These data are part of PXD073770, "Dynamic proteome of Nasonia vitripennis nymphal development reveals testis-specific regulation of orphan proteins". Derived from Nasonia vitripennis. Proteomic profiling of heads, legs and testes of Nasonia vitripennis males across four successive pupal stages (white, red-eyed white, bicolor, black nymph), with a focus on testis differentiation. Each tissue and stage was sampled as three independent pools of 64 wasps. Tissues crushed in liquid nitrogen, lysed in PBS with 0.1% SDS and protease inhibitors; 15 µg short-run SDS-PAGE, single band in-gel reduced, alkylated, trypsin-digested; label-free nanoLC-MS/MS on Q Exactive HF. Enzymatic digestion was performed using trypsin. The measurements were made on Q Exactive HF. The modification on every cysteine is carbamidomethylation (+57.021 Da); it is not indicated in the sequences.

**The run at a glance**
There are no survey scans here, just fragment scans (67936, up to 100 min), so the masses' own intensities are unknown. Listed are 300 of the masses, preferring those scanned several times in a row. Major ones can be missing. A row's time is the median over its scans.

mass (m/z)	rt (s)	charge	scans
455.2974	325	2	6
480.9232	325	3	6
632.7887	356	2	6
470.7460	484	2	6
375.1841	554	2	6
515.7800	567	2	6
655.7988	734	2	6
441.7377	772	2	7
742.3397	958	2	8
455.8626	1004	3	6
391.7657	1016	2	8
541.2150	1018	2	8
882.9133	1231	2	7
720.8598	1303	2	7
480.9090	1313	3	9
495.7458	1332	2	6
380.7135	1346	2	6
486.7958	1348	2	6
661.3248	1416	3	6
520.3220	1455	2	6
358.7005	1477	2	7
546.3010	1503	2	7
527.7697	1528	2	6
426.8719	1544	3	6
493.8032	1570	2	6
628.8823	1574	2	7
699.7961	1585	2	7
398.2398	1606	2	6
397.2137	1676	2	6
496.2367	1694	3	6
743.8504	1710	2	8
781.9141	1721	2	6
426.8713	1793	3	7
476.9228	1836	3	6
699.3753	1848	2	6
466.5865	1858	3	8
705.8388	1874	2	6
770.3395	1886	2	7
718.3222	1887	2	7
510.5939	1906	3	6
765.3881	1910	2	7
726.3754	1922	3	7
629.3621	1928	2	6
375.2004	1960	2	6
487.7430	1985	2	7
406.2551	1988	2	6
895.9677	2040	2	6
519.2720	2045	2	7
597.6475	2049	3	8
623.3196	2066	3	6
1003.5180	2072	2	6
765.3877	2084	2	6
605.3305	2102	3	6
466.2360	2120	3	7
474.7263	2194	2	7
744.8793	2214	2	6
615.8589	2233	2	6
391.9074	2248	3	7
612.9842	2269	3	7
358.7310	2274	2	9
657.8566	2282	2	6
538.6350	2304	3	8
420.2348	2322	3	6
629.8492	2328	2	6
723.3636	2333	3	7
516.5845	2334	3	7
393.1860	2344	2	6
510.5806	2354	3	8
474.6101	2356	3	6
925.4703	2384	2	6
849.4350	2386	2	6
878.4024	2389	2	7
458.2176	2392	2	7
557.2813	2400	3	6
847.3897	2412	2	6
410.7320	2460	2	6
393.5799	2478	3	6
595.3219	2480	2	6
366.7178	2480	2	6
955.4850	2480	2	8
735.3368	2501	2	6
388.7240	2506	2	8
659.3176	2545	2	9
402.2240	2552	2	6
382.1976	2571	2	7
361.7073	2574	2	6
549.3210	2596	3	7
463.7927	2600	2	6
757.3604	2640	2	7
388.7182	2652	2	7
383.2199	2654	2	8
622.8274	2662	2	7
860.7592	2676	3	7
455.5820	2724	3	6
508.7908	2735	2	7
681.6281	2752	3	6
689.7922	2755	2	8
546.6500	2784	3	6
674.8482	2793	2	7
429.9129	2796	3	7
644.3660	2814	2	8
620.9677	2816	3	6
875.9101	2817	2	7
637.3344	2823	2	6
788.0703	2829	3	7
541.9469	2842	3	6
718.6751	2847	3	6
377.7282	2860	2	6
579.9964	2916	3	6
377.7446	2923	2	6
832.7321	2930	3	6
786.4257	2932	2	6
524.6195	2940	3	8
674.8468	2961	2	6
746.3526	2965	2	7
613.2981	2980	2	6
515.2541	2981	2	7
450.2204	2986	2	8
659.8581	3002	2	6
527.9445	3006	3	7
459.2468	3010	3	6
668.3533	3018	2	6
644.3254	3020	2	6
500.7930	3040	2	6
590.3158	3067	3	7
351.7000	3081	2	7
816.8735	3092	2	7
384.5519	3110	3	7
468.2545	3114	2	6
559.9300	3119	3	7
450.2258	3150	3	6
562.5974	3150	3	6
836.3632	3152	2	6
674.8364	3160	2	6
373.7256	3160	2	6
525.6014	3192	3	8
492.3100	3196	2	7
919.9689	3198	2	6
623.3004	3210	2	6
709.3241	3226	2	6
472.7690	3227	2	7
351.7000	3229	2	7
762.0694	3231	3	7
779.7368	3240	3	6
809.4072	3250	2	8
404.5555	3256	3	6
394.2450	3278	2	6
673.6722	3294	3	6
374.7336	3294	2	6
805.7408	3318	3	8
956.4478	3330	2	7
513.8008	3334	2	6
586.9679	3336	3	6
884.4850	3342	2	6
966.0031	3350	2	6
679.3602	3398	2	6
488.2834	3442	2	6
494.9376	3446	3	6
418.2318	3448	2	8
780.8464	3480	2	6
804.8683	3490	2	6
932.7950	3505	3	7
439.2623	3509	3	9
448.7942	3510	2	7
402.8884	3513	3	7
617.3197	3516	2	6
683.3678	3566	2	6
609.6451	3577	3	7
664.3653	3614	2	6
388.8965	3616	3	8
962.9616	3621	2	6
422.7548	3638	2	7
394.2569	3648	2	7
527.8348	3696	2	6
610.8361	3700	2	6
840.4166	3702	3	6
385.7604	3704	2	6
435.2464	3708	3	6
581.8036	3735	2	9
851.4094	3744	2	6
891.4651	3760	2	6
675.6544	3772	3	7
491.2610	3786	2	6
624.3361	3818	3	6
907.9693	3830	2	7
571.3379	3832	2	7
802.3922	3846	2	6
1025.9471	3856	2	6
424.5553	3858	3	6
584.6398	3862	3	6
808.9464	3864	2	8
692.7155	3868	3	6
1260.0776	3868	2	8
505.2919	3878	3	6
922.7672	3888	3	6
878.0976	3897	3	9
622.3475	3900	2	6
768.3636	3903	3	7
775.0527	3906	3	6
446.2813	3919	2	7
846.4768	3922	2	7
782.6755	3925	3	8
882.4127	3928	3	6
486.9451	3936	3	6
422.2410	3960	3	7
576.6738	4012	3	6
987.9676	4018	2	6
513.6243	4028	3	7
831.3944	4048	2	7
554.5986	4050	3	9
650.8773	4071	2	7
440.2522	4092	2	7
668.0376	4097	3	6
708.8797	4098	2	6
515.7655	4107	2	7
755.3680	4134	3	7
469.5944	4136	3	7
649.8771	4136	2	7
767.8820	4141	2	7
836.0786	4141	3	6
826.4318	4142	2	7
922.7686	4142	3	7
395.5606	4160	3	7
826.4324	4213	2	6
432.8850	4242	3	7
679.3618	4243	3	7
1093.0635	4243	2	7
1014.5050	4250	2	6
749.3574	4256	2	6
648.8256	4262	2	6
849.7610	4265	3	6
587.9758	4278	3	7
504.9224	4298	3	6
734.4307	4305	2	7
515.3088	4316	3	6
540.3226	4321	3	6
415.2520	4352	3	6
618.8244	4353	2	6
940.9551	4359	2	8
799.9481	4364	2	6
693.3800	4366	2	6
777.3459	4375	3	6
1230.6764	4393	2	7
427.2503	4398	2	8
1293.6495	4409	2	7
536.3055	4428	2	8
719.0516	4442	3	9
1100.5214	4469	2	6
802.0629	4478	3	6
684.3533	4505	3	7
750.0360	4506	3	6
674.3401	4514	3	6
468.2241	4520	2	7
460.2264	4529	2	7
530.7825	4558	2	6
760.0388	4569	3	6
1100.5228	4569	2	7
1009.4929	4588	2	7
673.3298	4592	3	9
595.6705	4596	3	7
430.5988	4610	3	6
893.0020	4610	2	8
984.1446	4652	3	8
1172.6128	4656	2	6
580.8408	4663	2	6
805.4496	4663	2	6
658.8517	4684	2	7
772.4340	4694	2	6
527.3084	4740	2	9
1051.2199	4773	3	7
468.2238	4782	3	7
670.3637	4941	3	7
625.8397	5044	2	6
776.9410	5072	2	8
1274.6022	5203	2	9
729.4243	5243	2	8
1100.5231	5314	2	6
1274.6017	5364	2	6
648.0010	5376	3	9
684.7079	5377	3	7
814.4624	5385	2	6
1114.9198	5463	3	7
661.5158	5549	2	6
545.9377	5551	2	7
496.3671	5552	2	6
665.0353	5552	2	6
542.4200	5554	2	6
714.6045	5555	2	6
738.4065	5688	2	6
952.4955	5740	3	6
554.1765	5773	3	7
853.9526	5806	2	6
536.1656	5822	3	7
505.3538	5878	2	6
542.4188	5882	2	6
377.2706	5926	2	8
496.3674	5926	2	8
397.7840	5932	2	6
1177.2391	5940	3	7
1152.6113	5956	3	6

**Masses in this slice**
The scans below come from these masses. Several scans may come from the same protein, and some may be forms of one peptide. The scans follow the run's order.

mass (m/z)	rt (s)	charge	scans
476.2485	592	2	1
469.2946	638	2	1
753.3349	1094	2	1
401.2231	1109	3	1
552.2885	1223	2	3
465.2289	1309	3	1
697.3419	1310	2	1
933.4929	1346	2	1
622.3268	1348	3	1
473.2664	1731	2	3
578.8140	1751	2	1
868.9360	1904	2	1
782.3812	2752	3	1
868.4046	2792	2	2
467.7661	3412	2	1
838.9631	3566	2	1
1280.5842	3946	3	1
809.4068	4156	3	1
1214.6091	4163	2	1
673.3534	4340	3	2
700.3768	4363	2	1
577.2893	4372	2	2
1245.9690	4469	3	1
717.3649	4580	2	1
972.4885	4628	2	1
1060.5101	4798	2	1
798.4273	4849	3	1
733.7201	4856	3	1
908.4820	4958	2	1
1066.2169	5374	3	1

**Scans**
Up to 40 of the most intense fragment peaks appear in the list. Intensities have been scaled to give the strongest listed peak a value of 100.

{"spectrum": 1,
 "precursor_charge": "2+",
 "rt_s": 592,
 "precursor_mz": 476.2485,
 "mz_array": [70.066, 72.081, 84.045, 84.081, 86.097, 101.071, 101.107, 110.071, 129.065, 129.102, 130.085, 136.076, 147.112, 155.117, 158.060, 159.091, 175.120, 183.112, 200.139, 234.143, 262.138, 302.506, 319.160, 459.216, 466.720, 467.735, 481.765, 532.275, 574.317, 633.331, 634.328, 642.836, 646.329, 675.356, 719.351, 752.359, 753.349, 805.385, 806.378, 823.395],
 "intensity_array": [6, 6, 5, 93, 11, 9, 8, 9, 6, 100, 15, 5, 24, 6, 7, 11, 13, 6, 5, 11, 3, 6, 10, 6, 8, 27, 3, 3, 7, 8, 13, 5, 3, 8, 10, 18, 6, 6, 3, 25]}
Fragment assignments: 147.112 -> y1, 262.138 -> y2, 319.160 -> y3, 532.275 -> y5, 752.359 -> y7, 823.395 -> y8, 200.139 -> b2, 633.331 -> b6, 805.385 -> b8, 129.102 -> y1-H2O, 130.085 -> y1-NH3, 806.378 -> y8-NH3, 183.112 -> b2-NH3, 101.107 -> a1, 467.735 -> p-NH3++, 72.081 -> V immonium, 84.081 -> K-NH3 immonium, 136.076 -> Y immonium
Leading candidate: KAGYNVGDK
Conf.: 0.99
Source protein: Enoyl reductase (ER) domain-containing protein (100119905, A0A7M7HDZ6)

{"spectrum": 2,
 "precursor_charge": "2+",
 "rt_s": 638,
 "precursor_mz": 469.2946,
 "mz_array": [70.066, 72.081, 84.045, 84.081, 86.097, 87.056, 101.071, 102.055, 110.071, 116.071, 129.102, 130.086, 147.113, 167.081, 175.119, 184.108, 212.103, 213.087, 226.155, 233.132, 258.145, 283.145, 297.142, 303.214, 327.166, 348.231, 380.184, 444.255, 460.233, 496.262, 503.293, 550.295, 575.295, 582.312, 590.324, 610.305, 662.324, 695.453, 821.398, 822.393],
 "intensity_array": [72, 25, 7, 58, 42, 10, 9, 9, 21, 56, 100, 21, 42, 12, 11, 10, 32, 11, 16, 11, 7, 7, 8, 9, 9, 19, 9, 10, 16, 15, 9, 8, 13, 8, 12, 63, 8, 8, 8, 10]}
Fragment assignments: 147.113 -> y1, 695.453 -> y6, 348.231 -> y6++, 550.295 -> b5, 129.102 -> y1-H2O, 130.086 -> y1-NH3, 72.081 -> V immonium, 84.045 -> E-H2O immonium, 84.081 -> K-NH3 immonium, 86.097 -> L/I immonium, 102.055 -> E immonium, 110.071 -> H immonium
Leading candidate: IEHAVLKK
Conf.: 0.90
Source protein: Enoyl reductase (ER) domain-containing protein (100119905, A0A7M7HDZ6)
Probable second peptide in the scan: RGPNANPNP/2 at m/z 468.74, with 116.071 -> y1, 327.166 -> y3, 496.262 -> b5, 610.305 -> b6, 821.398 -> b8

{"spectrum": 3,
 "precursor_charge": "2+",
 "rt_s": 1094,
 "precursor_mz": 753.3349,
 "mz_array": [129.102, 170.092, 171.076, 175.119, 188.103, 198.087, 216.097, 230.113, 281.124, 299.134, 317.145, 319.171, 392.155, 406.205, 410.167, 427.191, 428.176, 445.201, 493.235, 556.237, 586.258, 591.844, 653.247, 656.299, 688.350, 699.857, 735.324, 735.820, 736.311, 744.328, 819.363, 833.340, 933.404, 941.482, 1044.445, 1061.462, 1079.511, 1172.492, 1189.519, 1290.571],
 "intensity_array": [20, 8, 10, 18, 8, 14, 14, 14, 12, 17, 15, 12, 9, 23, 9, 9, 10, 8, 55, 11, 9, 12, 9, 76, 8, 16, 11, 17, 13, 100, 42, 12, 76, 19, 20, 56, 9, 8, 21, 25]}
Fragment assignments: 175.119 -> y1, 319.171 -> y3, 406.205 -> y4, 493.235 -> y5, 656.299 -> y6, 819.363 -> y7, 933.404 -> y8, 1061.462 -> y9, 1189.519 -> y10, 1290.571 -> y11, 216.097 -> b2, 317.145 -> b3, 445.201 -> b4, 1044.445 -> y9-NH3, 1172.492 -> y10-NH3, 586.258 -> y10-H2O++, 198.087 -> b2-H2O, 299.134 -> b3-H2O, 427.191 -> b4-H2O, 428.176 -> b4-NH3, 556.237 -> b5-NH3, 833.340 -> b7-NH3, 188.103 -> a2, 744.328 -> p-H2O++, 230.113 -> int. TQ
Leading candidate: QSTQQNYYSSGSR
Conf.: 0.99
Source protein: Uncharacterized protein (A0A7M6W8J7)

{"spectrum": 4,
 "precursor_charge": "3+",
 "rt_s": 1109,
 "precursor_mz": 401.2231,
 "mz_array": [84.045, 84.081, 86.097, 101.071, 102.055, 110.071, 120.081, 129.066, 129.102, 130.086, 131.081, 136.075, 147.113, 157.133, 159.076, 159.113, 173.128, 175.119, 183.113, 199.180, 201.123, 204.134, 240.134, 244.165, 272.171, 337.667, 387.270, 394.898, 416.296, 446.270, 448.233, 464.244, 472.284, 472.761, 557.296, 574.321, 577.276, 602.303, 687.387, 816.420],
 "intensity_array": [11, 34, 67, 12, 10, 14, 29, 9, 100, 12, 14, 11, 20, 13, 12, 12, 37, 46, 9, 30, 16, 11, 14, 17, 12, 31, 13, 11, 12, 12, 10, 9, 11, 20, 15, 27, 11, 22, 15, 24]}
Fragment assignments: 175.119 -> y1, 387.270 -> y3, 816.420 -> y7, 472.761 -> y8++, 159.076 -> b2, 464.244 -> y8-NH3++, 557.296 -> y10-NH3++, 240.134 -> b3-H2O, 131.081 -> a2, 84.045 -> E-H2O immonium, 84.081 -> K-NH3 immonium, 86.097 -> L/I immonium, 101.071 -> Q immonium, 102.055 -> E immonium
Leading candidate: ASVKEQGDLVR
Conf.: 0.99
Source protein: Glycine--tRNA ligase (100123216, A0A7M7GBT4)

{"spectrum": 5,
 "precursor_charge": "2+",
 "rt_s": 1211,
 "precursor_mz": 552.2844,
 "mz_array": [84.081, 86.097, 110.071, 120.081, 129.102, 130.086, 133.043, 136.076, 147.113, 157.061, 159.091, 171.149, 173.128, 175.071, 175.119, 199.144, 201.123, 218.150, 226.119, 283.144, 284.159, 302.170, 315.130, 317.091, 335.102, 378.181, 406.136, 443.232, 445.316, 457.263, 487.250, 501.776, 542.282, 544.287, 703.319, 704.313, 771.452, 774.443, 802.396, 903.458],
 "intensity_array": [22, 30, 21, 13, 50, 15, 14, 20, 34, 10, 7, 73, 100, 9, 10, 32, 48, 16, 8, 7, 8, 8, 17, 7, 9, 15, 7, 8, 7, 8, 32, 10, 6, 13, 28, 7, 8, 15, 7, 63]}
Fragment assignments: 147.113 -> y1, 487.250 -> y4, 703.319 -> y6, 802.396 -> y7, 201.123 -> b2, 302.170 -> b3, 129.102 -> y1-H2O, 130.086 -> y1-NH3, 284.159 -> b3-H2O, 173.128 -> a2, 226.119 -> int. PQ, 84.081 -> K-NH3 immonium
Leading candidate: TVTVSEPQDK
Conf.: 0.99
Source protein: Enoyl reductase (ER) domain-containing protein (100120535, A0A7M7QYC9)

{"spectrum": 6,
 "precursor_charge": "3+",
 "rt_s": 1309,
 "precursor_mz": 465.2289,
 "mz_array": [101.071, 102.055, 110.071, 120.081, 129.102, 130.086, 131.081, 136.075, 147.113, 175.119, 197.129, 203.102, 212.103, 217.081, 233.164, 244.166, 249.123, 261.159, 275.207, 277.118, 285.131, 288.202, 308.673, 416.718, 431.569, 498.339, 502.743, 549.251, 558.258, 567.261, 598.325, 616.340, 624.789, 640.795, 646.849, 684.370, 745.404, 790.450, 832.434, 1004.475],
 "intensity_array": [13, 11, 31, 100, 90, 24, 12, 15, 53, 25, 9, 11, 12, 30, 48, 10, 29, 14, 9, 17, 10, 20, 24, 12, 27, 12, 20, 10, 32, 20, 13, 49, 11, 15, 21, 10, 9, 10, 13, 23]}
Fragment assignments: 147.113 -> y1, 275.207 -> y2, 745.404 -> y6, 832.434 -> y7, 416.718 -> y7++, 1004.475 -> y9, 502.743 -> y9++, 567.261 -> y10++, 640.795 -> y11++, 261.159 -> b2, 129.102 -> y1-H2O, 130.086 -> y1-NH3, 558.258 -> y10-H2O++, 233.164 -> a2, 249.123 -> int. FE-CO, 277.118 -> int. FE, 285.131 -> int. HF, 102.055 -> E immonium, 110.071 -> H immonium, 120.081 -> F immonium
Leading candidate: IFEGDSGEHFKK
Conf.: 0.99
Source protein: Enoyl reductase (ER) domain-containing protein (100119905, A0A7M7HDZ6)

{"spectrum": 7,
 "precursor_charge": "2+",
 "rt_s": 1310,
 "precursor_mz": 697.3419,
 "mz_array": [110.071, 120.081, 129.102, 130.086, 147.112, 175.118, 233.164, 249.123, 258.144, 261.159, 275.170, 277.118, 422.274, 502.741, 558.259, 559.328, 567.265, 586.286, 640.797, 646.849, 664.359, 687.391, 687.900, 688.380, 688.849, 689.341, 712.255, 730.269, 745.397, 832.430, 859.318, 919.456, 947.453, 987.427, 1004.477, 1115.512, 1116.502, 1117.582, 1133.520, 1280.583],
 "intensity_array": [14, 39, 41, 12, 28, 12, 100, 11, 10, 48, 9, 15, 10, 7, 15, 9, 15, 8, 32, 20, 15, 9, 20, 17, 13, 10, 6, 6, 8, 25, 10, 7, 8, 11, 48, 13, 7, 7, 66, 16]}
The same neutral mass as scan 6, at another charge and at about the same time. Recurring here: scan 6's b2, y1, y6, y7, y9, y9++, y10++ and y11++.
Fragment assignments: 147.112 -> y1, 422.274 -> y3, 559.328 -> y4, 688.380 -> y5, 745.397 -> y6, 832.430 -> y7, 947.453 -> y8, 1004.477 -> y9, 502.741 -> y9++, 1133.520 -> y10, 567.265 -> y10++, 1280.583 -> y11, 640.797 -> y11++, 261.159 -> b2, 129.102 -> y1-H2O, 130.086 -> y1-NH3, 1115.512 -> y10-H2O, 1116.502 -> y10-NH3, 558.259 -> y10-H2O++, 233.164 -> a2, 249.123 -> int. FE-CO, 277.118 -> int. FE, 110.071 -> H immonium, 120.081 -> F immonium
Leading candidate: IFEGDSGEHFKK
Conf.: 0.99
Source protein: Enoyl reductase (ER) domain-containing protein (100119905, A0A7M7HDZ6)

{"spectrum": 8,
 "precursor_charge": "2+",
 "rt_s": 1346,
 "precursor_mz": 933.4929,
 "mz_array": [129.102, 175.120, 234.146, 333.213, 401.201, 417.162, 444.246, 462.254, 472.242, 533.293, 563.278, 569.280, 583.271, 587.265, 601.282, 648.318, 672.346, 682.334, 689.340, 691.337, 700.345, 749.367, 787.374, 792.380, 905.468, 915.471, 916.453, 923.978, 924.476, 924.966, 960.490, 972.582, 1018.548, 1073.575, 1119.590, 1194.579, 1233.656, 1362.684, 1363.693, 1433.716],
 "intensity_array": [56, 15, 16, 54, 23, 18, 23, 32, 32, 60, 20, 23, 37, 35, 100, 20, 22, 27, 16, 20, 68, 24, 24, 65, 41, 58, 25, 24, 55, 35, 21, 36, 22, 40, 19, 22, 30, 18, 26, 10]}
Fragment assignments: 563.278 -> y5, 691.337 -> y6, 792.380 -> y7, 905.468 -> y8, 1018.548 -> y9, 1119.590 -> y10, 1233.656 -> y11, 1362.684 -> y12, 1433.716 -> y13, 960.490 -> b9, 1073.575 -> b10, 129.102 -> y1-H2O, 472.242 -> b9-NH3++, 700.345 -> b13-NH3++, 923.978 -> p-H2O++, 924.476 -> p-NH3++, 1363.693 -> y12 isotope
Leading candidate: KTTTAENTLITQNNSTK with an M+1 precursor
Conf.: 0.99
Source protein: Uncharacterized protein (A0A7M6W8J7)

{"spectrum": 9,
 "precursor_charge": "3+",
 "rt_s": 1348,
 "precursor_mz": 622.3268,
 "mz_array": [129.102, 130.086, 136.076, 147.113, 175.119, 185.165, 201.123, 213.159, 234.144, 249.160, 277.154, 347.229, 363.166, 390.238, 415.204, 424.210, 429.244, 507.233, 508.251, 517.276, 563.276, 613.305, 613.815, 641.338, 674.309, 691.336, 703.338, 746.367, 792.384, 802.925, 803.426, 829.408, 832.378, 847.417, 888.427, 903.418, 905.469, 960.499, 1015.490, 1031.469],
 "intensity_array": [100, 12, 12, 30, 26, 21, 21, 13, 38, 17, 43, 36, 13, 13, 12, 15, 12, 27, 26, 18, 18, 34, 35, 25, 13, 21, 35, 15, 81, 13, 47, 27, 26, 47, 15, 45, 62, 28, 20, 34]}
Fragment assignments: 147.113 -> y1, 563.276 -> y5, 691.336 -> y6, 792.384 -> y7, 905.469 -> y8, 746.367 -> b7, 847.417 -> b8, 424.210 -> b8++, 960.499 -> b9, 129.102 -> y1-H2O, 130.086 -> y1-NH3, 674.309 -> y6-NH3, 829.408 -> b8-H2O, 415.204 -> b8-H2O++
Leading candidate: KTTTAENTLITQNNSTK
Conf.: 0.90
Source protein: Uncharacterized protein (A0A7M6W8J7)
Probable second peptide in the scan: IVQAEGEAEAAR/2 at m/z 622.32, with 175.119 -> y1, 213.159 -> b2, 517.276 -> y5, 703.338 -> y7, 832.378 -> y8, 903.418 -> y9, 1031.469 -> y10

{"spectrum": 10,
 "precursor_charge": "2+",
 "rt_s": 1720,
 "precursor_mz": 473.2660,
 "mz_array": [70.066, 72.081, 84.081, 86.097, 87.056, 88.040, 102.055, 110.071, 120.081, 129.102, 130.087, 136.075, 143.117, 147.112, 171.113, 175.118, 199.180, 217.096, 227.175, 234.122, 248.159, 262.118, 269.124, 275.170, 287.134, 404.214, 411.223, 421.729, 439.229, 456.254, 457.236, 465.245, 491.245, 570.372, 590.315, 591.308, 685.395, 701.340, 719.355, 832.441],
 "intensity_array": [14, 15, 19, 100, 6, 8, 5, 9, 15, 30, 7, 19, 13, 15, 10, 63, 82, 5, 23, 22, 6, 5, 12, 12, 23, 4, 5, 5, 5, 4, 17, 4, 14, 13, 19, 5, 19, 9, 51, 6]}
Fragment assignments: 147.112 -> y1, 275.170 -> y3, 404.214 -> y4, 491.245 -> y5, 590.315 -> y6, 719.355 -> y7, 832.441 -> y8, 227.175 -> b2, 129.102 -> y1-H2O, 130.087 -> y1-NH3, 701.340 -> y7-H2O, 199.180 -> a2, 72.081 -> V immonium, 84.081 -> K-NH3 immonium, 86.097 -> L/I immonium, 102.055 -> E immonium
Leading candidate: LIEVSEGAK
Conf.: 0.98
Source protein: Enoyl reductase (ER) domain-containing protein (100119905, A0A7M7HDZ6)

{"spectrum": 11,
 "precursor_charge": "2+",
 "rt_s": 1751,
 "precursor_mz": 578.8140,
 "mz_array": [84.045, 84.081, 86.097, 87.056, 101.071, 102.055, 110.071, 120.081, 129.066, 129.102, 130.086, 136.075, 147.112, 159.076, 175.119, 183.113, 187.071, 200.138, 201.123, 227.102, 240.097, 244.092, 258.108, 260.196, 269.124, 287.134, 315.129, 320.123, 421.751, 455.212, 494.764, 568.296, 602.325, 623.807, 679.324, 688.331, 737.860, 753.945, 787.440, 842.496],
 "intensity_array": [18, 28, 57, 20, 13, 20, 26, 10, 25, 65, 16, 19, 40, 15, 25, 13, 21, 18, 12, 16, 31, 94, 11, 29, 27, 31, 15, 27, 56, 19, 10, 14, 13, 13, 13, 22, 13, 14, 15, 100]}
Fragment assignments: 147.112 -> y1, 842.496 -> y7, 421.751 -> y7++, 187.071 -> b2, 244.092 -> b3, 315.129 -> b4, 129.102 -> y1-H2O, 130.086 -> y1-NH3, 159.076 -> a2, 287.134 -> a4, 455.212 -> int. PELD, 568.296 -> int. PELDI, 84.045 -> E-H2O immonium, 84.081 -> K-NH3 immonium, 86.097 -> L/I immonium, 102.055 -> E immonium
Leading candidate: ADGAPELDIKK
Conf.: 0.90
Source protein: Glycine--tRNA ligase (100123216, A0A7M7GBT4)

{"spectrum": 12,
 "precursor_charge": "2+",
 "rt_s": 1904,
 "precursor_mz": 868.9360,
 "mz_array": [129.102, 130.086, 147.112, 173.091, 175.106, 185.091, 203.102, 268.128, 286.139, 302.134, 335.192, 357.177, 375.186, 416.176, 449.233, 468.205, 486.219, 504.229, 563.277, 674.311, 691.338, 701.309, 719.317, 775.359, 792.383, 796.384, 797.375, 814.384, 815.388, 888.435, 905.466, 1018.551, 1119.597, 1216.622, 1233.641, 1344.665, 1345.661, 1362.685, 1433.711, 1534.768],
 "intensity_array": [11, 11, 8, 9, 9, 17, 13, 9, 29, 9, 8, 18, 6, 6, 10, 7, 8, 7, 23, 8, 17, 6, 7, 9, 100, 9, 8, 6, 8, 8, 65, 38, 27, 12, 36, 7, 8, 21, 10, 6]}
Against scan 9, the neutral mass is about 128.10 Da lighter. The peaks in common include scan 9's y1, y5, y6, y7 and y8. Moved by the same mass: that scan's b8 to 719.317 (b7 here).
Fragment assignments: 147.112 -> y1, 335.192 -> y3, 449.233 -> y4, 563.277 -> y5, 691.338 -> y6, 792.383 -> y7, 905.466 -> y8, 1018.551 -> y9, 1119.597 -> y10, 1233.641 -> y11, 1362.685 -> y12, 1433.711 -> y13, 1534.768 -> y14, 203.102 -> b2, 375.186 -> b4, 504.229 -> b5, 719.317 -> b7, 129.102 -> y1-H2O, 130.086 -> y1-NH3, 674.311 -> y6-NH3, 775.359 -> y7-NH3, 888.435 -> y8-NH3, 1216.622 -> y11-NH3, 1344.665 -> y12-H2O, 1345.661 -> y12-NH3, 185.091 -> b2-H2O, 286.139 -> b3-H2O, 357.177 -> b4-H2O, 486.219 -> b5-H2O, 701.309 -> b7-H2O, 814.384 -> b8-H2O, 175.106 -> a2, 173.091 -> int. TA, 302.134 -> int. TAE, 416.176 -> int. TAEN
Leading candidate: TTTAENTLITQNNSTK
Conf.: 0.99
Source protein: Uncharacterized protein (A0A7M6W8J7)

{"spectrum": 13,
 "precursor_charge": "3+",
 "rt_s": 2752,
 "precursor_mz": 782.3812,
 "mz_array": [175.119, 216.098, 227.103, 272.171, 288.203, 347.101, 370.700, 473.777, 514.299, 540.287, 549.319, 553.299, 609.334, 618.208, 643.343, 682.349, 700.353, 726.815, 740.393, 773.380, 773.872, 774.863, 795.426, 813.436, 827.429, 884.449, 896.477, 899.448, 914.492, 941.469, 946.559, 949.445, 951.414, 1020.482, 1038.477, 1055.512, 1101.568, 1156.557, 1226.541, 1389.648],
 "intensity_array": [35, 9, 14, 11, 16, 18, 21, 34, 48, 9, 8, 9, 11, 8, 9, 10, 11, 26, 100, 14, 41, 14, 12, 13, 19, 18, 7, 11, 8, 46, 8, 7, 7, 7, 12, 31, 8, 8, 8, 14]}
Fragment assignments: no ion series assigned
Leading candidate: none found

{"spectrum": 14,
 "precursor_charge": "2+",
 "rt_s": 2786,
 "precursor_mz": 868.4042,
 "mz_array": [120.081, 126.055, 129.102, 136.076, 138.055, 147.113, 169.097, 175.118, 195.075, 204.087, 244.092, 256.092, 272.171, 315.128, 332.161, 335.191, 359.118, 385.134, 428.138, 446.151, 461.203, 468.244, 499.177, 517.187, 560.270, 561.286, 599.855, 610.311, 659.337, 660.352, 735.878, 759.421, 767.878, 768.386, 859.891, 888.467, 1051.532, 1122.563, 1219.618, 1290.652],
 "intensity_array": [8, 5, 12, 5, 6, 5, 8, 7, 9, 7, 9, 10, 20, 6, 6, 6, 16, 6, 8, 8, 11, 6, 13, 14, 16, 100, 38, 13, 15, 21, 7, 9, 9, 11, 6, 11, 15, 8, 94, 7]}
Fragment assignments: 147.113 -> y1, 335.191 -> y3, 561.286 -> y5, 660.352 -> y6, 759.421 -> y7, 888.467 -> y8, 1051.532 -> y9, 1122.563 -> y10, 1219.618 -> y11, 610.311 -> y11++, 1290.652 -> y12, 244.092 -> b3, 359.118 -> b4, 446.151 -> b5, 517.187 -> b6, 129.102 -> y1-H2O, 428.138 -> b5-H2O, 499.177 -> b6-H2O, 859.891 -> p-NH3++, 169.097 -> int. AP, 332.161 -> int. PAY, 461.203 -> int. PAYE, 560.270 -> int. PAYEV, 659.337 -> int. PAYEVV, 136.076 -> Y immonium
Leading candidate: AGDDSAPAYEVVPESTK
Conf.: 0.99
Source protein: inositol-3-phosphate synthase (100120488, A0A7M7G4S9)

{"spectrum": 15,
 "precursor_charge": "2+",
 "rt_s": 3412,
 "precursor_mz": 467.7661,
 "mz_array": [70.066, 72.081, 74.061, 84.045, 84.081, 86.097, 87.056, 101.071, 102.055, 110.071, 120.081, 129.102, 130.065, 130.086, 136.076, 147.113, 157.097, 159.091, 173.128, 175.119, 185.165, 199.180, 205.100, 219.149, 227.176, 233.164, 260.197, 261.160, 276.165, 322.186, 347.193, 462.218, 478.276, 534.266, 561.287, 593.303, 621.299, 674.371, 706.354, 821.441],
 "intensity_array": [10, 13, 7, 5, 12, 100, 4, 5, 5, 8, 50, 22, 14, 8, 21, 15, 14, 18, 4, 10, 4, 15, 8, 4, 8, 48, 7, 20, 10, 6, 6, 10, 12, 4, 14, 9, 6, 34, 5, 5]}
Fragment assignments: 147.113 -> y1, 347.193 -> y3, 462.218 -> y4, 561.287 -> y5, 674.371 -> y6, 821.441 -> y7, 261.160 -> b2, 129.102 -> y1-H2O, 130.086 -> y1-NH3, 233.164 -> a2, 72.081 -> V immonium, 84.045 -> E-H2O immonium, 84.081 -> K-NH3 immonium, 86.097 -> L/I immonium, 102.055 -> E immonium, 120.081 -> F immonium
Leading candidate: LFLVDAEK
Conf.: 0.99
Source protein: Carboxylic ester hydrolase (A0A7M6UVI2)
Probable second peptide in the scan: FRTESWDGVFR/3 at m/z 467.23, with 175.119 -> y1, 322.186 -> y2, 478.276 -> y4, 534.266 -> b4, 593.303 -> y5, 621.299 -> b5

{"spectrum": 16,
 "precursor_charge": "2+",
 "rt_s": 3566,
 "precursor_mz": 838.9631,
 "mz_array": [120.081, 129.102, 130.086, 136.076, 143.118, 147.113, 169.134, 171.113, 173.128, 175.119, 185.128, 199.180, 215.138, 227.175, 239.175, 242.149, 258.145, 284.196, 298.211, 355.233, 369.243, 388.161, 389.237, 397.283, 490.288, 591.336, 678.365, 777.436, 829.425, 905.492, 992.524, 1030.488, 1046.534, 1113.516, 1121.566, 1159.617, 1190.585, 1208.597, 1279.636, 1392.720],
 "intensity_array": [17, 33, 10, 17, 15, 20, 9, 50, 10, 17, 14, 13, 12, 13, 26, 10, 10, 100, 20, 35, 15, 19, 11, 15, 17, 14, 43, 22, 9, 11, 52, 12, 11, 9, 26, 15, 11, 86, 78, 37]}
Fragment assignments: 147.113 -> y1, 389.237 -> y3, 490.288 -> y4, 591.336 -> y5, 678.365 -> y6, 777.436 -> y7, 905.492 -> y8, 992.524 -> y9, 1121.566 -> y10, 1208.597 -> y11, 1279.636 -> y12, 1392.720 -> y13, 171.113 -> b2, 284.196 -> b3, 397.283 -> b4, 129.102 -> y1-H2O, 130.086 -> y1-NH3, 258.145 -> y2-H2O, 1190.585 -> y11-H2O, 143.118 -> a2, 185.128 -> int. AI, 199.180 -> int. IL-CO, 215.138 -> int. TL, 227.175 -> int. IL, 298.211 -> int. AIL
Leading candidate: VAILASESQVSTTLEK with an M+1 precursor
Conf.: 0.99
Source protein: Uncharacterized protein (A0A7M6W8J7)

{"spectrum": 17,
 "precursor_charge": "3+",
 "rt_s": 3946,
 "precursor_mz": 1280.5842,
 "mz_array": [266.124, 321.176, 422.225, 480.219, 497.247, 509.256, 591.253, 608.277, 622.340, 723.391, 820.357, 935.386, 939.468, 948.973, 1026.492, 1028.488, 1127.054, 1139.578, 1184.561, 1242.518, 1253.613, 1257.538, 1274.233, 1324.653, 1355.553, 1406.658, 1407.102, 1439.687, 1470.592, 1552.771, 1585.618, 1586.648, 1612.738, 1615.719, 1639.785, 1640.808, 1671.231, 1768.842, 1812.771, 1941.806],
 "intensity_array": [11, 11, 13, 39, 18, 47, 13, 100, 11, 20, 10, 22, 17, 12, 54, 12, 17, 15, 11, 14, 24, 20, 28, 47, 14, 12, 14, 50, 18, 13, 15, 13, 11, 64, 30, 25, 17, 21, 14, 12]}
Fragment assignments: 321.176 -> y3, 422.225 -> y4, 509.256 -> y5, 622.340 -> y6, 723.391 -> y7, 939.468 -> y9, 1026.492 -> y10, 1139.578 -> y11, 1253.613 -> y12, 1324.653 -> y13, 1439.687 -> y14, 1552.771 -> y15, 1639.785 -> y16, 1768.842 -> y17, 948.973 -> y18++, 1127.054 -> y21++, 1184.561 -> y22++, 1615.719 -> y29++, 480.219 -> b4, 608.277 -> b5, 820.357 -> b7, 935.386 -> b8, 1355.553 -> b11, 1470.592 -> b12, 1585.618 -> b13, 1941.806 -> b16, 1257.538 -> b21++, 1671.231 -> y30-NH3++, 591.253 -> b5-NH3, 1274.233 -> p-NH3+++, 266.124 -> int. HQ
Leading candidate: NVEHQPDDCFIDDNIEKESIDANISSETISTSSK with an M+2 precursor
Conf.: 0.99
Source protein: Uncharacterized protein (A0A7M6W8J7)

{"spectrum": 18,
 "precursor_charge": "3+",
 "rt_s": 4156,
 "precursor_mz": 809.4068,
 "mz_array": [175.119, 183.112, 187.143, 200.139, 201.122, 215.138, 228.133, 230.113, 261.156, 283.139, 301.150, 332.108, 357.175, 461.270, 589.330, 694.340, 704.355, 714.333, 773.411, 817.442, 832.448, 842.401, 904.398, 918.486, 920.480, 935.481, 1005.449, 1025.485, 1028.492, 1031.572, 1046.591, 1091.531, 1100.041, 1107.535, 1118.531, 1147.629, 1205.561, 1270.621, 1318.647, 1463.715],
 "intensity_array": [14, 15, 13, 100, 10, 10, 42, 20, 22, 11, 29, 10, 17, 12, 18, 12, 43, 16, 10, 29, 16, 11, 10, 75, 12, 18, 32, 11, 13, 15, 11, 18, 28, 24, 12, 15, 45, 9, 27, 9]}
Fragment assignments: 261.156 -> y2, 461.270 -> y4, 589.330 -> y5, 704.355 -> y6, 817.442 -> y7, 918.486 -> y8, 1031.572 -> y9, 1463.715 -> y13, 1100.041 -> y19++, 228.133 -> b2, 1091.531 -> y19-NH3++, 200.139 -> a2, 183.112 -> int. IS-H2O, 187.143 -> int. TI-CO, 201.122 -> int. IS, 215.138 -> int. TI, 332.108 -> int. SDE, 357.175 -> int. IDQ
Leading candidate: NISDEIYKDESTITIDQSINK
Conf.: 0.90
Source protein: Uncharacterized protein (A0A7M6W8J7)

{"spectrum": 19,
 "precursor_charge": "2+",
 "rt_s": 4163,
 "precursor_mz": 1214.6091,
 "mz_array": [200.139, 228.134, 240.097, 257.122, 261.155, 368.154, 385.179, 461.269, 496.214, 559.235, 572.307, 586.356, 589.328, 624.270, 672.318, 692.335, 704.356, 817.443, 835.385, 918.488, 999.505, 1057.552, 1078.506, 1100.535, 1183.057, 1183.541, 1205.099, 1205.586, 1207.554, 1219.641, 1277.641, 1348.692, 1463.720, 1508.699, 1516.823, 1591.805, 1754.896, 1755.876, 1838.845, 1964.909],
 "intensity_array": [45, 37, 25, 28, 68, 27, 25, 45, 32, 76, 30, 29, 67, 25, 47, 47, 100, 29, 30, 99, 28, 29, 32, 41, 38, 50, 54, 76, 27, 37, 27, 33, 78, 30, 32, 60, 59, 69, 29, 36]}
Fragment assignments: 261.155 -> y2, 461.269 -> y4, 589.328 -> y5, 704.356 -> y6, 817.443 -> y7, 918.488 -> y8, 1219.641 -> y11, 1348.692 -> y12, 1463.720 -> y13, 1591.805 -> y14, 1754.896 -> y15, 228.134 -> b2, 559.235 -> b5, 672.318 -> b6, 835.385 -> b7, 1078.506 -> b9, 1207.554 -> b10, 1508.699 -> b13, 572.307 -> y5-NH3, 200.139 -> a2, 1205.099 -> p-NH3++
Leading candidate: NISDEIYKDESTITIDQSINK with an M+2 precursor
Conf.: 0.99
Source protein: Uncharacterized protein (A0A7M6W8J7)

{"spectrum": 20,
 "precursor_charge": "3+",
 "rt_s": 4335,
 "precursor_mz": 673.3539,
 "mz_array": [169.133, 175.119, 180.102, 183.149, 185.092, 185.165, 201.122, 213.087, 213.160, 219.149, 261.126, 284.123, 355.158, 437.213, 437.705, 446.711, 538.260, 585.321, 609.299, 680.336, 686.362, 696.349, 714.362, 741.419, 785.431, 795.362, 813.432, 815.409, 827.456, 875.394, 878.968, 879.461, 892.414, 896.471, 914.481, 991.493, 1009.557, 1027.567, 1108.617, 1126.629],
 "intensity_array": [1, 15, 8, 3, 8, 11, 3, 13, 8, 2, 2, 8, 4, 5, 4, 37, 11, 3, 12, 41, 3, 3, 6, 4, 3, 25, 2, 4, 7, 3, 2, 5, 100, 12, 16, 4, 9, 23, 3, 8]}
Fragment assignments: 175.119 -> y1, 437.213 -> y3, 538.260 -> y4, 609.299 -> y5, 680.336 -> y6, 795.362 -> y7, 892.414 -> y8, 446.711 -> y8++, 991.493 -> y9, 213.160 -> b2, 585.321 -> b5, 714.362 -> b6, 827.456 -> b7, 914.481 -> b8, 1027.567 -> b9, 1126.629 -> b10, 875.394 -> y8-NH3, 437.705 -> y8-H2O++, 696.349 -> b6-H2O, 896.471 -> b8-H2O, 1009.557 -> b9-H2O, 1108.617 -> b10-H2O, 185.165 -> a2, 185.092 -> int. PD-CO, 201.122 -> int. LS, 213.087 -> int. PD, 284.123 -> int. PDA, 355.158 -> int. PDAA
Leading candidate: VLEDKELSLVPDAATFDR
Conf.: 0.99
Source protein: Glycine--tRNA ligase (100123216, A0A7M7GBT4)

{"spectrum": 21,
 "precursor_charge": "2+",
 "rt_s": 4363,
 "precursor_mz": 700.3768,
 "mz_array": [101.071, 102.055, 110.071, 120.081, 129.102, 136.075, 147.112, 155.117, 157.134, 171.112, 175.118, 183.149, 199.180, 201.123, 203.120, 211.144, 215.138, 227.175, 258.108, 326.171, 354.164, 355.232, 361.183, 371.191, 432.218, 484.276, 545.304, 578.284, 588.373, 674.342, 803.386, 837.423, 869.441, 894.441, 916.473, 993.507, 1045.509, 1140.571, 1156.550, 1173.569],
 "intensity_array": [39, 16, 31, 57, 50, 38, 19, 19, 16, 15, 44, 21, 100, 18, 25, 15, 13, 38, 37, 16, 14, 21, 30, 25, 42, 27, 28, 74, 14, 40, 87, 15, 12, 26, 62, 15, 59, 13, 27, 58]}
Fragment assignments: 175.118 -> y1, 361.183 -> y3, 432.218 -> y4, 545.304 -> y5, 674.342 -> y6, 803.386 -> y7, 916.473 -> y8, 1045.509 -> y9, 1173.569 -> y10, 227.175 -> b2, 355.232 -> b3, 484.276 -> b4, 1156.550 -> y10-NH3, 578.284 -> y10-H2O++, 837.423 -> b7-H2O, 199.180 -> a2, 258.108 -> int. QE, 371.191 -> int. IQE, 101.071 -> Q immonium, 102.055 -> E immonium
Leading candidate: LIQEIEEIAGER
Conf.: 0.99
Source protein: Enoyl reductase (ER) domain-containing protein (100119905, A0A7M7HDZ6)

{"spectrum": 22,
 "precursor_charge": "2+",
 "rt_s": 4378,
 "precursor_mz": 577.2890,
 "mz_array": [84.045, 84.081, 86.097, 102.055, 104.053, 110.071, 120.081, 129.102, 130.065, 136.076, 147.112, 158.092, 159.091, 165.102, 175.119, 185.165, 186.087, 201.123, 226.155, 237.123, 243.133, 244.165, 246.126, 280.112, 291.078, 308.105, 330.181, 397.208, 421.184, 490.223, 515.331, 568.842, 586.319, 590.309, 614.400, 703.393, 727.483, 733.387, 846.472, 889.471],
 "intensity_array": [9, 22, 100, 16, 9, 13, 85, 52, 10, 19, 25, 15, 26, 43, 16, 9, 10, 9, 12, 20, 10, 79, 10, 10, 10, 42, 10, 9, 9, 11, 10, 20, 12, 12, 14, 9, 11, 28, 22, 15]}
Fragment assignments: 147.112 -> y1, 244.165 -> y2, 586.319 -> y6, 733.387 -> y7, 846.472 -> y8, 308.105 -> b2, 421.184 -> b3, 129.102 -> y1-H2O, 226.155 -> y2-H2O, 280.112 -> a2, 84.081 -> K-NH3 immonium, 86.097 -> L/I immonium, 120.081 -> F immonium
Leading candidate: FCIFGVADPK
Conf.: 0.99
Source protein: Enoyl reductase (ER) domain-containing protein (100120535, A0A7M7QYC9)

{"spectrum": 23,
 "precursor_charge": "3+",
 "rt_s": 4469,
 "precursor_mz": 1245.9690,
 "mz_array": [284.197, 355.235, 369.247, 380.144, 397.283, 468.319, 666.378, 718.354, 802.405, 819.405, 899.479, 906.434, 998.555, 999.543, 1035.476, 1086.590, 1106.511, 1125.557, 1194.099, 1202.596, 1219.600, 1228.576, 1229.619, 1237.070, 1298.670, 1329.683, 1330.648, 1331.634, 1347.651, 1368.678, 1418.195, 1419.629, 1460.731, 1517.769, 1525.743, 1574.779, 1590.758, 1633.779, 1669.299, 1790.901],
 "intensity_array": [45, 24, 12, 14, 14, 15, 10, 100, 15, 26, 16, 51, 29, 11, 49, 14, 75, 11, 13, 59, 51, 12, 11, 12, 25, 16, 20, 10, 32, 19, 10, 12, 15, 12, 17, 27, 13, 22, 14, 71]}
Fragment assignments: 718.354 -> y6, 819.405 -> y7, 906.434 -> y8, 1035.476 -> y9, 1106.511 -> y10, 1219.600 -> y11, 1347.651 -> y12, 1460.731 -> y13, 1574.779 -> y14, 1368.678 -> y25++, 1418.195 -> y26++, 1525.743 -> y28++, 1633.779 -> y30++, 1669.299 -> y31++, 284.197 -> b3, 397.283 -> b4, 468.319 -> b5, 899.479 -> b9, 998.555 -> b10, 1194.099 -> b23++, 1330.648 -> y12-NH3, 666.378 -> b7-H2O, 355.235 -> int. LQL, 369.247 -> int. AILA
Leading candidate: VAILASESQVSTTLEKDNSSVNLQLAESTPSCVQK with an M+2 precursor
Conf.: 0.90
Source protein: Uncharacterized protein (A0A7M6W8J7)

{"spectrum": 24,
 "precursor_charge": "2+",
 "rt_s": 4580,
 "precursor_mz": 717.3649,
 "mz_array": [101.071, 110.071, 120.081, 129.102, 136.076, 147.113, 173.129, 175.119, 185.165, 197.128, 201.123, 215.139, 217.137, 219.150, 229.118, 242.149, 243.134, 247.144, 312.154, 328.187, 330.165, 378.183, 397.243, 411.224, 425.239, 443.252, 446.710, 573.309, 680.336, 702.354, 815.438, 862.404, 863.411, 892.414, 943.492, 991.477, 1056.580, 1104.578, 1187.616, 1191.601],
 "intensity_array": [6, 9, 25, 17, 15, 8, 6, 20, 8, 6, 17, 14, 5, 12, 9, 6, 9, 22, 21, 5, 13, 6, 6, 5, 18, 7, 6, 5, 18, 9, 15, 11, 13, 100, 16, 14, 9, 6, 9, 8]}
Against scan 20, this peptide measures about 584.32 Da lighter. The peaks in common include that scan's y1, y6, y8, y8++ and y9. Shifted by that mass: that scan's b7 to 243.134 (b2 here), b8 to 330.165 (b3 here), b9 to 443.252 (b4 here).
Fragment assignments: 175.119 -> y1, 680.336 -> y6, 892.414 -> y8, 446.710 -> y8++, 991.477 -> y9, 1104.578 -> y10, 1191.601 -> y11, 243.134 -> b2, 330.165 -> b3, 443.252 -> b4, 312.154 -> b3-H2O, 425.239 -> b4-H2O, 215.139 -> a2, 173.129 -> int. LS-CO, 197.128 -> int. VP, 201.123 -> int. LS, 397.243 -> int. SLVP, 120.081 -> F immonium
Leading candidate: ELSLVPDAATFDR
Conf.: 0.99
Source protein: Glycine--tRNA ligase (100123216, A0A7M7GBT4)
Probable second peptide in the scan: VFMLQLENNGLR/2 at m/z 717.38, with 247.144 -> b2, 378.183 -> b3, 573.309 -> y5, 702.354 -> y6, 815.438 -> y7, 943.492 -> y8, 1056.580 -> y9, 1187.616 -> y10

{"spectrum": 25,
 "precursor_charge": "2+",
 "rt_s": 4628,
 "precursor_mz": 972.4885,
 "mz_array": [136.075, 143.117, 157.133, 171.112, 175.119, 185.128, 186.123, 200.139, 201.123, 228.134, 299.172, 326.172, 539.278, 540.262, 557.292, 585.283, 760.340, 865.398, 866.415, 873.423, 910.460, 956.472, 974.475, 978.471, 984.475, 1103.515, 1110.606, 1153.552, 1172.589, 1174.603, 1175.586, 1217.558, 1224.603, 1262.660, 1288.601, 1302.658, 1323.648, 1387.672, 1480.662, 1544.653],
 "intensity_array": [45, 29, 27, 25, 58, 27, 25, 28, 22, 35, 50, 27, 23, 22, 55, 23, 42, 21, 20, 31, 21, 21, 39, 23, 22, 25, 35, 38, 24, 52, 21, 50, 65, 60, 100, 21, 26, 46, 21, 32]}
Fragment assignments: 175.119 -> y1, 540.262 -> y4, 760.340 -> y6, 873.423 -> y7, 974.475 -> y8, 1103.515 -> y9, 1217.558 -> y10, 1288.601 -> y11, 1387.672 -> y12, 171.112 -> b2, 557.292 -> b6, 956.472 -> y8-H2O, 539.278 -> b6-H2O, 1224.603 -> b13-NH3, 143.117 -> a2, 136.075 -> Y immonium
Leading candidate: AVESGLVANETLGYFM(ox)AR
Conf.: 0.90
Source protein: Glycine--tRNA ligase (100123216, A0A7M7GBT4)

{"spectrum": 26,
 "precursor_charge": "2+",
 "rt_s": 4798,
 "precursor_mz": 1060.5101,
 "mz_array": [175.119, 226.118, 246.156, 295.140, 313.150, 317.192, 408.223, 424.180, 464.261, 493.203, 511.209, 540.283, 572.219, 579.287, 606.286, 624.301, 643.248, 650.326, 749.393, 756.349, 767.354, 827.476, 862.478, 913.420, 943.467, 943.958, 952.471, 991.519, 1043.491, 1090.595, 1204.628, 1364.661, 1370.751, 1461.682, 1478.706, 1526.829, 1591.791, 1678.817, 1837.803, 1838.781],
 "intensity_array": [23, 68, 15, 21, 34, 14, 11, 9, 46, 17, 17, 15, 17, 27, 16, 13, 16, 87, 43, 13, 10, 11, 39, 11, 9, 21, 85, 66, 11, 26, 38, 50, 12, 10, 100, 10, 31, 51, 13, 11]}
Fragment assignments: 175.119 -> y1, 246.156 -> y2, 317.192 -> y3, 464.261 -> y4, 579.287 -> y5, 650.326 -> y6, 749.393 -> y7, 862.478 -> y8, 991.519 -> y9, 1090.595 -> y10, 1204.628 -> y11, 1364.661 -> y12, 1478.706 -> y13, 1591.791 -> y14, 1678.817 -> y15, 952.471 -> y17++, 756.349 -> b7, 1461.682 -> y13-NH3, 943.467 -> y17-H2O++, 943.958 -> y17-NH3++, 424.180 -> b4-H2O, 511.209 -> b5-H2O, 624.301 -> b6-H2O, 226.118 -> int. PQ, 295.140 -> int. SPQ-H2O, 313.150 -> int. SPQ
Leading candidate: ESPQSLNCNVELVADFAAR
Conf.: 0.99
Source protein: Uncharacterized protein (A0A7M6W8J7)

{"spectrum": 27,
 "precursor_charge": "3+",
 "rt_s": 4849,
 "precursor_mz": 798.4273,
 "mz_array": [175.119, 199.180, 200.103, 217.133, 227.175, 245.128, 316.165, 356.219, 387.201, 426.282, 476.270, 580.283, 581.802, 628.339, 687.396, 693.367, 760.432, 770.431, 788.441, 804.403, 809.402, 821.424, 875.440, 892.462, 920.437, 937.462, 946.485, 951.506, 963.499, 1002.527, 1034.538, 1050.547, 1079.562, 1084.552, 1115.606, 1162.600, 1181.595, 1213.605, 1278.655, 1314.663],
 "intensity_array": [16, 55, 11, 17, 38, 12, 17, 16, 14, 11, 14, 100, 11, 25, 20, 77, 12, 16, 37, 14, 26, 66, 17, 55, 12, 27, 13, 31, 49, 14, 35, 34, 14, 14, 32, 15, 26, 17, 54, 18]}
Fragment assignments: 175.119 -> y1, 580.283 -> y5, 693.367 -> y6, 821.424 -> y7, 892.462 -> y8, 963.499 -> y9, 1034.538 -> y10, 1181.595 -> y11, 1278.655 -> y12, 227.175 -> b2, 356.219 -> b3, 1002.527 -> b8, 1115.606 -> b9, 804.403 -> y7-NH3, 875.440 -> y8-NH3, 199.180 -> a2, 200.103 -> int. AQ, 217.133 -> int. PF-CO, 245.128 -> int. PF, 316.165 -> int. PFA, 387.201 -> int. PFAA
Leading candidate: LLEFNQEKLPFAAAQIGNSFR
Conf.: 0.99
Source protein: Glycine--tRNA ligase (100123216, A0A7M7GBT4)

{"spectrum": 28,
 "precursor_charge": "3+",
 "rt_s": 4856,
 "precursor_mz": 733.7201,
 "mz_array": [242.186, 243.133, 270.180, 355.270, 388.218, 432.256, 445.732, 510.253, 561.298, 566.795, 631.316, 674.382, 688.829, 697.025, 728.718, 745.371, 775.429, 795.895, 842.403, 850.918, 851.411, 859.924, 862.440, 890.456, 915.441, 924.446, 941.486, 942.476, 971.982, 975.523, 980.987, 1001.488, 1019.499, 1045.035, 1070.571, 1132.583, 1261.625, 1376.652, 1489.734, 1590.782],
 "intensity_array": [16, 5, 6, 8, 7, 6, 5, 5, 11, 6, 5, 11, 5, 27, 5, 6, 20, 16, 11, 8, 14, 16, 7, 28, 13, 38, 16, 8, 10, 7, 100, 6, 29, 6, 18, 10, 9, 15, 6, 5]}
Fragment assignments: 862.440 -> y8, 975.523 -> y9, 842.403 -> b7, 941.486 -> b8, 890.456 -> b16-H2O++
Leading candidate: TVHVEEFVPSVIEPSFGIGR
Conf.: 0.60
Source protein: Glycine--tRNA ligase (100123216, A0A7M7GBT4), if the peptide is right

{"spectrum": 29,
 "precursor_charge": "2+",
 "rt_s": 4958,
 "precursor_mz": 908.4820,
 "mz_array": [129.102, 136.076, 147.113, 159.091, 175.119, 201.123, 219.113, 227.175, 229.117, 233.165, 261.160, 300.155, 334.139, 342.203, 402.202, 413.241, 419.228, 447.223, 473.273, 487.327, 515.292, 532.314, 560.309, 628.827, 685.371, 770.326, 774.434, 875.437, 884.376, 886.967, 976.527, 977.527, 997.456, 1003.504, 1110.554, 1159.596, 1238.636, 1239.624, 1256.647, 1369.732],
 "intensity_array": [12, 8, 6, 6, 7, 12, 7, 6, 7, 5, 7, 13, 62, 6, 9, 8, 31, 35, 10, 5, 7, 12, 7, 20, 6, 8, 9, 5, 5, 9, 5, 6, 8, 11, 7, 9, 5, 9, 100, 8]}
Fragment assignments: 147.113 -> y1, 487.327 -> y4, 774.434 -> y7, 1003.504 -> y9, 1159.596 -> y11, 1256.647 -> y12, 628.827 -> y12++, 1369.732 -> y13, 685.371 -> y13++, 219.113 -> b2, 334.139 -> b3, 447.223 -> b4, 560.309 -> b5, 129.102 -> y1-H2O, 1238.636 -> y12-H2O, 1239.624 -> y12-NH3, 419.228 -> a4, 532.314 -> a5, 201.123 -> int. DI-CO, 227.175 -> int. IL, 229.117 -> int. DI, 300.155 -> int. ADI, 342.203 -> int. DIL, 413.241 -> int. ADIL
Leading candidate: FADILPGVNDTADNLLK
Conf.: 0.99
Source protein: inositol-3-phosphate synthase (100120488, A0A7M7G4S9)

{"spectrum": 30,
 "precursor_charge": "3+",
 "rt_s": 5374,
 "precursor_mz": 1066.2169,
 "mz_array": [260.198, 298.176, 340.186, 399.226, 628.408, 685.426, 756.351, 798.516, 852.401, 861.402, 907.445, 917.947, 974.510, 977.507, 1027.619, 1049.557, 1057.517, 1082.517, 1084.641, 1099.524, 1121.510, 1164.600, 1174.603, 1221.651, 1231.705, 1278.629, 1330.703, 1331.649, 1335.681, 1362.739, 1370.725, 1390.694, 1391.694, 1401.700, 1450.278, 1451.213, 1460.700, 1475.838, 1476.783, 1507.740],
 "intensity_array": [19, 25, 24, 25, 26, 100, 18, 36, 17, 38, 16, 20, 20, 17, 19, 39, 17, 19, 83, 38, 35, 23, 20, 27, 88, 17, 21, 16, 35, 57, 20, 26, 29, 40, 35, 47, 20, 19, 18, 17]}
Fragment assignments: 260.198 -> y2, 628.408 -> y6, 685.426 -> y7, 798.516 -> y8, 1027.619 -> y10, 1084.641 -> y11, 1231.705 -> y12, 1362.739 -> y13, 1475.838 -> y14, 1164.600 -> y21++, 1335.681 -> y24++, 298.176 -> b3, 399.226 -> b4, 756.351 -> b7, 1121.510 -> b10, 1331.649 -> b12, 1460.700 -> b13, 1390.694 -> y25-H2O++, 852.401 -> b8-NH3, 340.186 -> int. PIE
Leading candidate: SPITQNDLTEPIEFNLMFGTQIGPTGLIK + a sodium ion in place of a proton (+21.982 Da) (site open)
Conf.: 0.90
Source protein: Glycine--tRNA ligase (100123216, A0A7M7GBT4)

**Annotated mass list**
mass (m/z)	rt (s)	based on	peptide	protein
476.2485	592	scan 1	KAGYNVGDK	Enoyl reductase (ER) domain-containing protein (A0A7M7HDZ6)
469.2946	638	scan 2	IEHAVLKK	Enoyl reductase (ER) domain-containing protein (A0A7M7HDZ6)
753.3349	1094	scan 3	QSTQQNYYSSGSR	Uncharacterized protein (A0A7M6W8J7)
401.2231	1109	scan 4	ASVKEQGDLVR	Glycine--tRNA ligase (A0A7M7GBT4)
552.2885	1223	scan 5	TVTVSEPQDK	Enoyl reductase (ER) domain-containing protein (A0A7M7QYC9)
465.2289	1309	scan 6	IFEGDSGEHFKK	Enoyl reductase (ER) domain-containing protein (A0A7M7HDZ6)
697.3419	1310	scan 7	IFEGDSGEHFKK	Enoyl reductase (ER) domain-containing protein (A0A7M7HDZ6)
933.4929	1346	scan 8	KTTTAENTLITQNNSTK with an M+1 precursor	Uncharacterized protein (A0A7M6W8J7)
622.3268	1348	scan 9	KTTTAENTLITQNNSTK	Uncharacterized protein (A0A7M6W8J7)
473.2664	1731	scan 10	LIEVSEGAK	Enoyl reductase (ER) domain-containing protein (A0A7M7HDZ6)
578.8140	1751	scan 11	ADGAPELDIKK	Glycine--tRNA ligase (A0A7M7GBT4)
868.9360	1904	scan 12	TTTAENTLITQNNSTK	Uncharacterized protein (A0A7M6W8J7)
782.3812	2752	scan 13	no label	-
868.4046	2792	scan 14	AGDDSAPAYEVVPESTK	inositol-3-phosphate synthase (A0A7M7G4S9)
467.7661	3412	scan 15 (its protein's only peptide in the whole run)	LFLVDAEK	Carboxylic ester hydrolase (A0A7M6UVI2) (rests on one peptide)
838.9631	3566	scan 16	VAILASESQVSTTLEK with an M+1 precursor	Uncharacterized protein (A0A7M6W8J7)
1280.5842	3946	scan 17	NVEHQPDDCFIDDNIEKESIDANISSETISTSSK with an M+2 precursor	Uncharacterized protein (A0A7M6W8J7)
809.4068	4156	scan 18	NISDEIYKDESTITIDQSINK	Uncharacterized protein (A0A7M6W8J7)
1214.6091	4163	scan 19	NISDEIYKDESTITIDQSINK with an M+2 precursor	Uncharacterized protein (A0A7M6W8J7)
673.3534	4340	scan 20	VLEDKELSLVPDAATFDR	Glycine--tRNA ligase (A0A7M7GBT4)
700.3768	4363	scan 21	LIQEIEEIAGER	Enoyl reductase (ER) domain-containing protein (A0A7M7HDZ6)
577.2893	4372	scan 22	FCIFGVADPK	Enoyl reductase (ER) domain-containing protein (A0A7M7QYC9)
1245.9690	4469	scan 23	VAILASESQVSTTLEKDNSSVNLQLAESTPSCVQK with an M+2 precursor	Uncharacterized protein (A0A7M6W8J7)
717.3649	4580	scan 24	ELSLVPDAATFDR	Glycine--tRNA ligase (A0A7M7GBT4)
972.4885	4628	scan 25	AVESGLVANETLGYFM(ox)AR	Glycine--tRNA ligase (A0A7M7GBT4)
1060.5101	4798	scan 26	ESPQSLNCNVELVADFAAR	Uncharacterized protein (A0A7M6W8J7)
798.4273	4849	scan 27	LLEFNQEKLPFAAAQIGNSFR	Glycine--tRNA ligase (A0A7M7GBT4)
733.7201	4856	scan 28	TVHVEEFVPSVIEPSFGIGR (uncertain)	Glycine--tRNA ligase (A0A7M7GBT4), if the peptide is right
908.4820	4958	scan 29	FADILPGVNDTADNLLK	inositol-3-phosphate synthase (A0A7M7G4S9)
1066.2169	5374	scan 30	SPITQNDLTEPIEFNLMFGTQIGPTGLIK with a sodium ion in place of a proton (+21.982 Da); the site is not settled	Glycine--tRNA ligase (A0A7M7GBT4)

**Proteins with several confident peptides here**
- Scans 1, 2, 6, 7, 10 and 21: 5 peptides of Enoyl reductase (ER) domain-containing protein (100119905, A0A7M7HDZ6). These scans cover residues 48-55, 115-132, 247-258 and 263-274 of its 407 residues.
- Scans 3, 8, 9, 12, 16, 17, 18, 19, 23 and 26: 8 peptides of Uncharacterized protein (A0A7M6W8J7). These scans cover residues 178-190, 410-484, 542-558 and 585-618 of its 658 residues.
- Scans 4, 11, 20, 24, 25, 27 and 30: 7 peptides of Glycine--tRNA ligase (100123216, A0A7M7GBT4). These scans cover residues 73-83, 87-97, 108-125, 269-297, 315-335 and 399-416 of its 737 residues. Scan 28 may belong here too.
- Scans 5 and 22: 2 peptides of Enoyl reductase (ER) domain-containing protein (100120535, A0A7M7QYC9). These scans cover residues 194-203 and 254-263 of its 339 residues.
- Scans 14 and 29: 2 peptides of inositol-3-phosphate synthase (100120488, A0A7M7G4S9). These scans cover residues 34-50 and 236-252 of its 522 residues.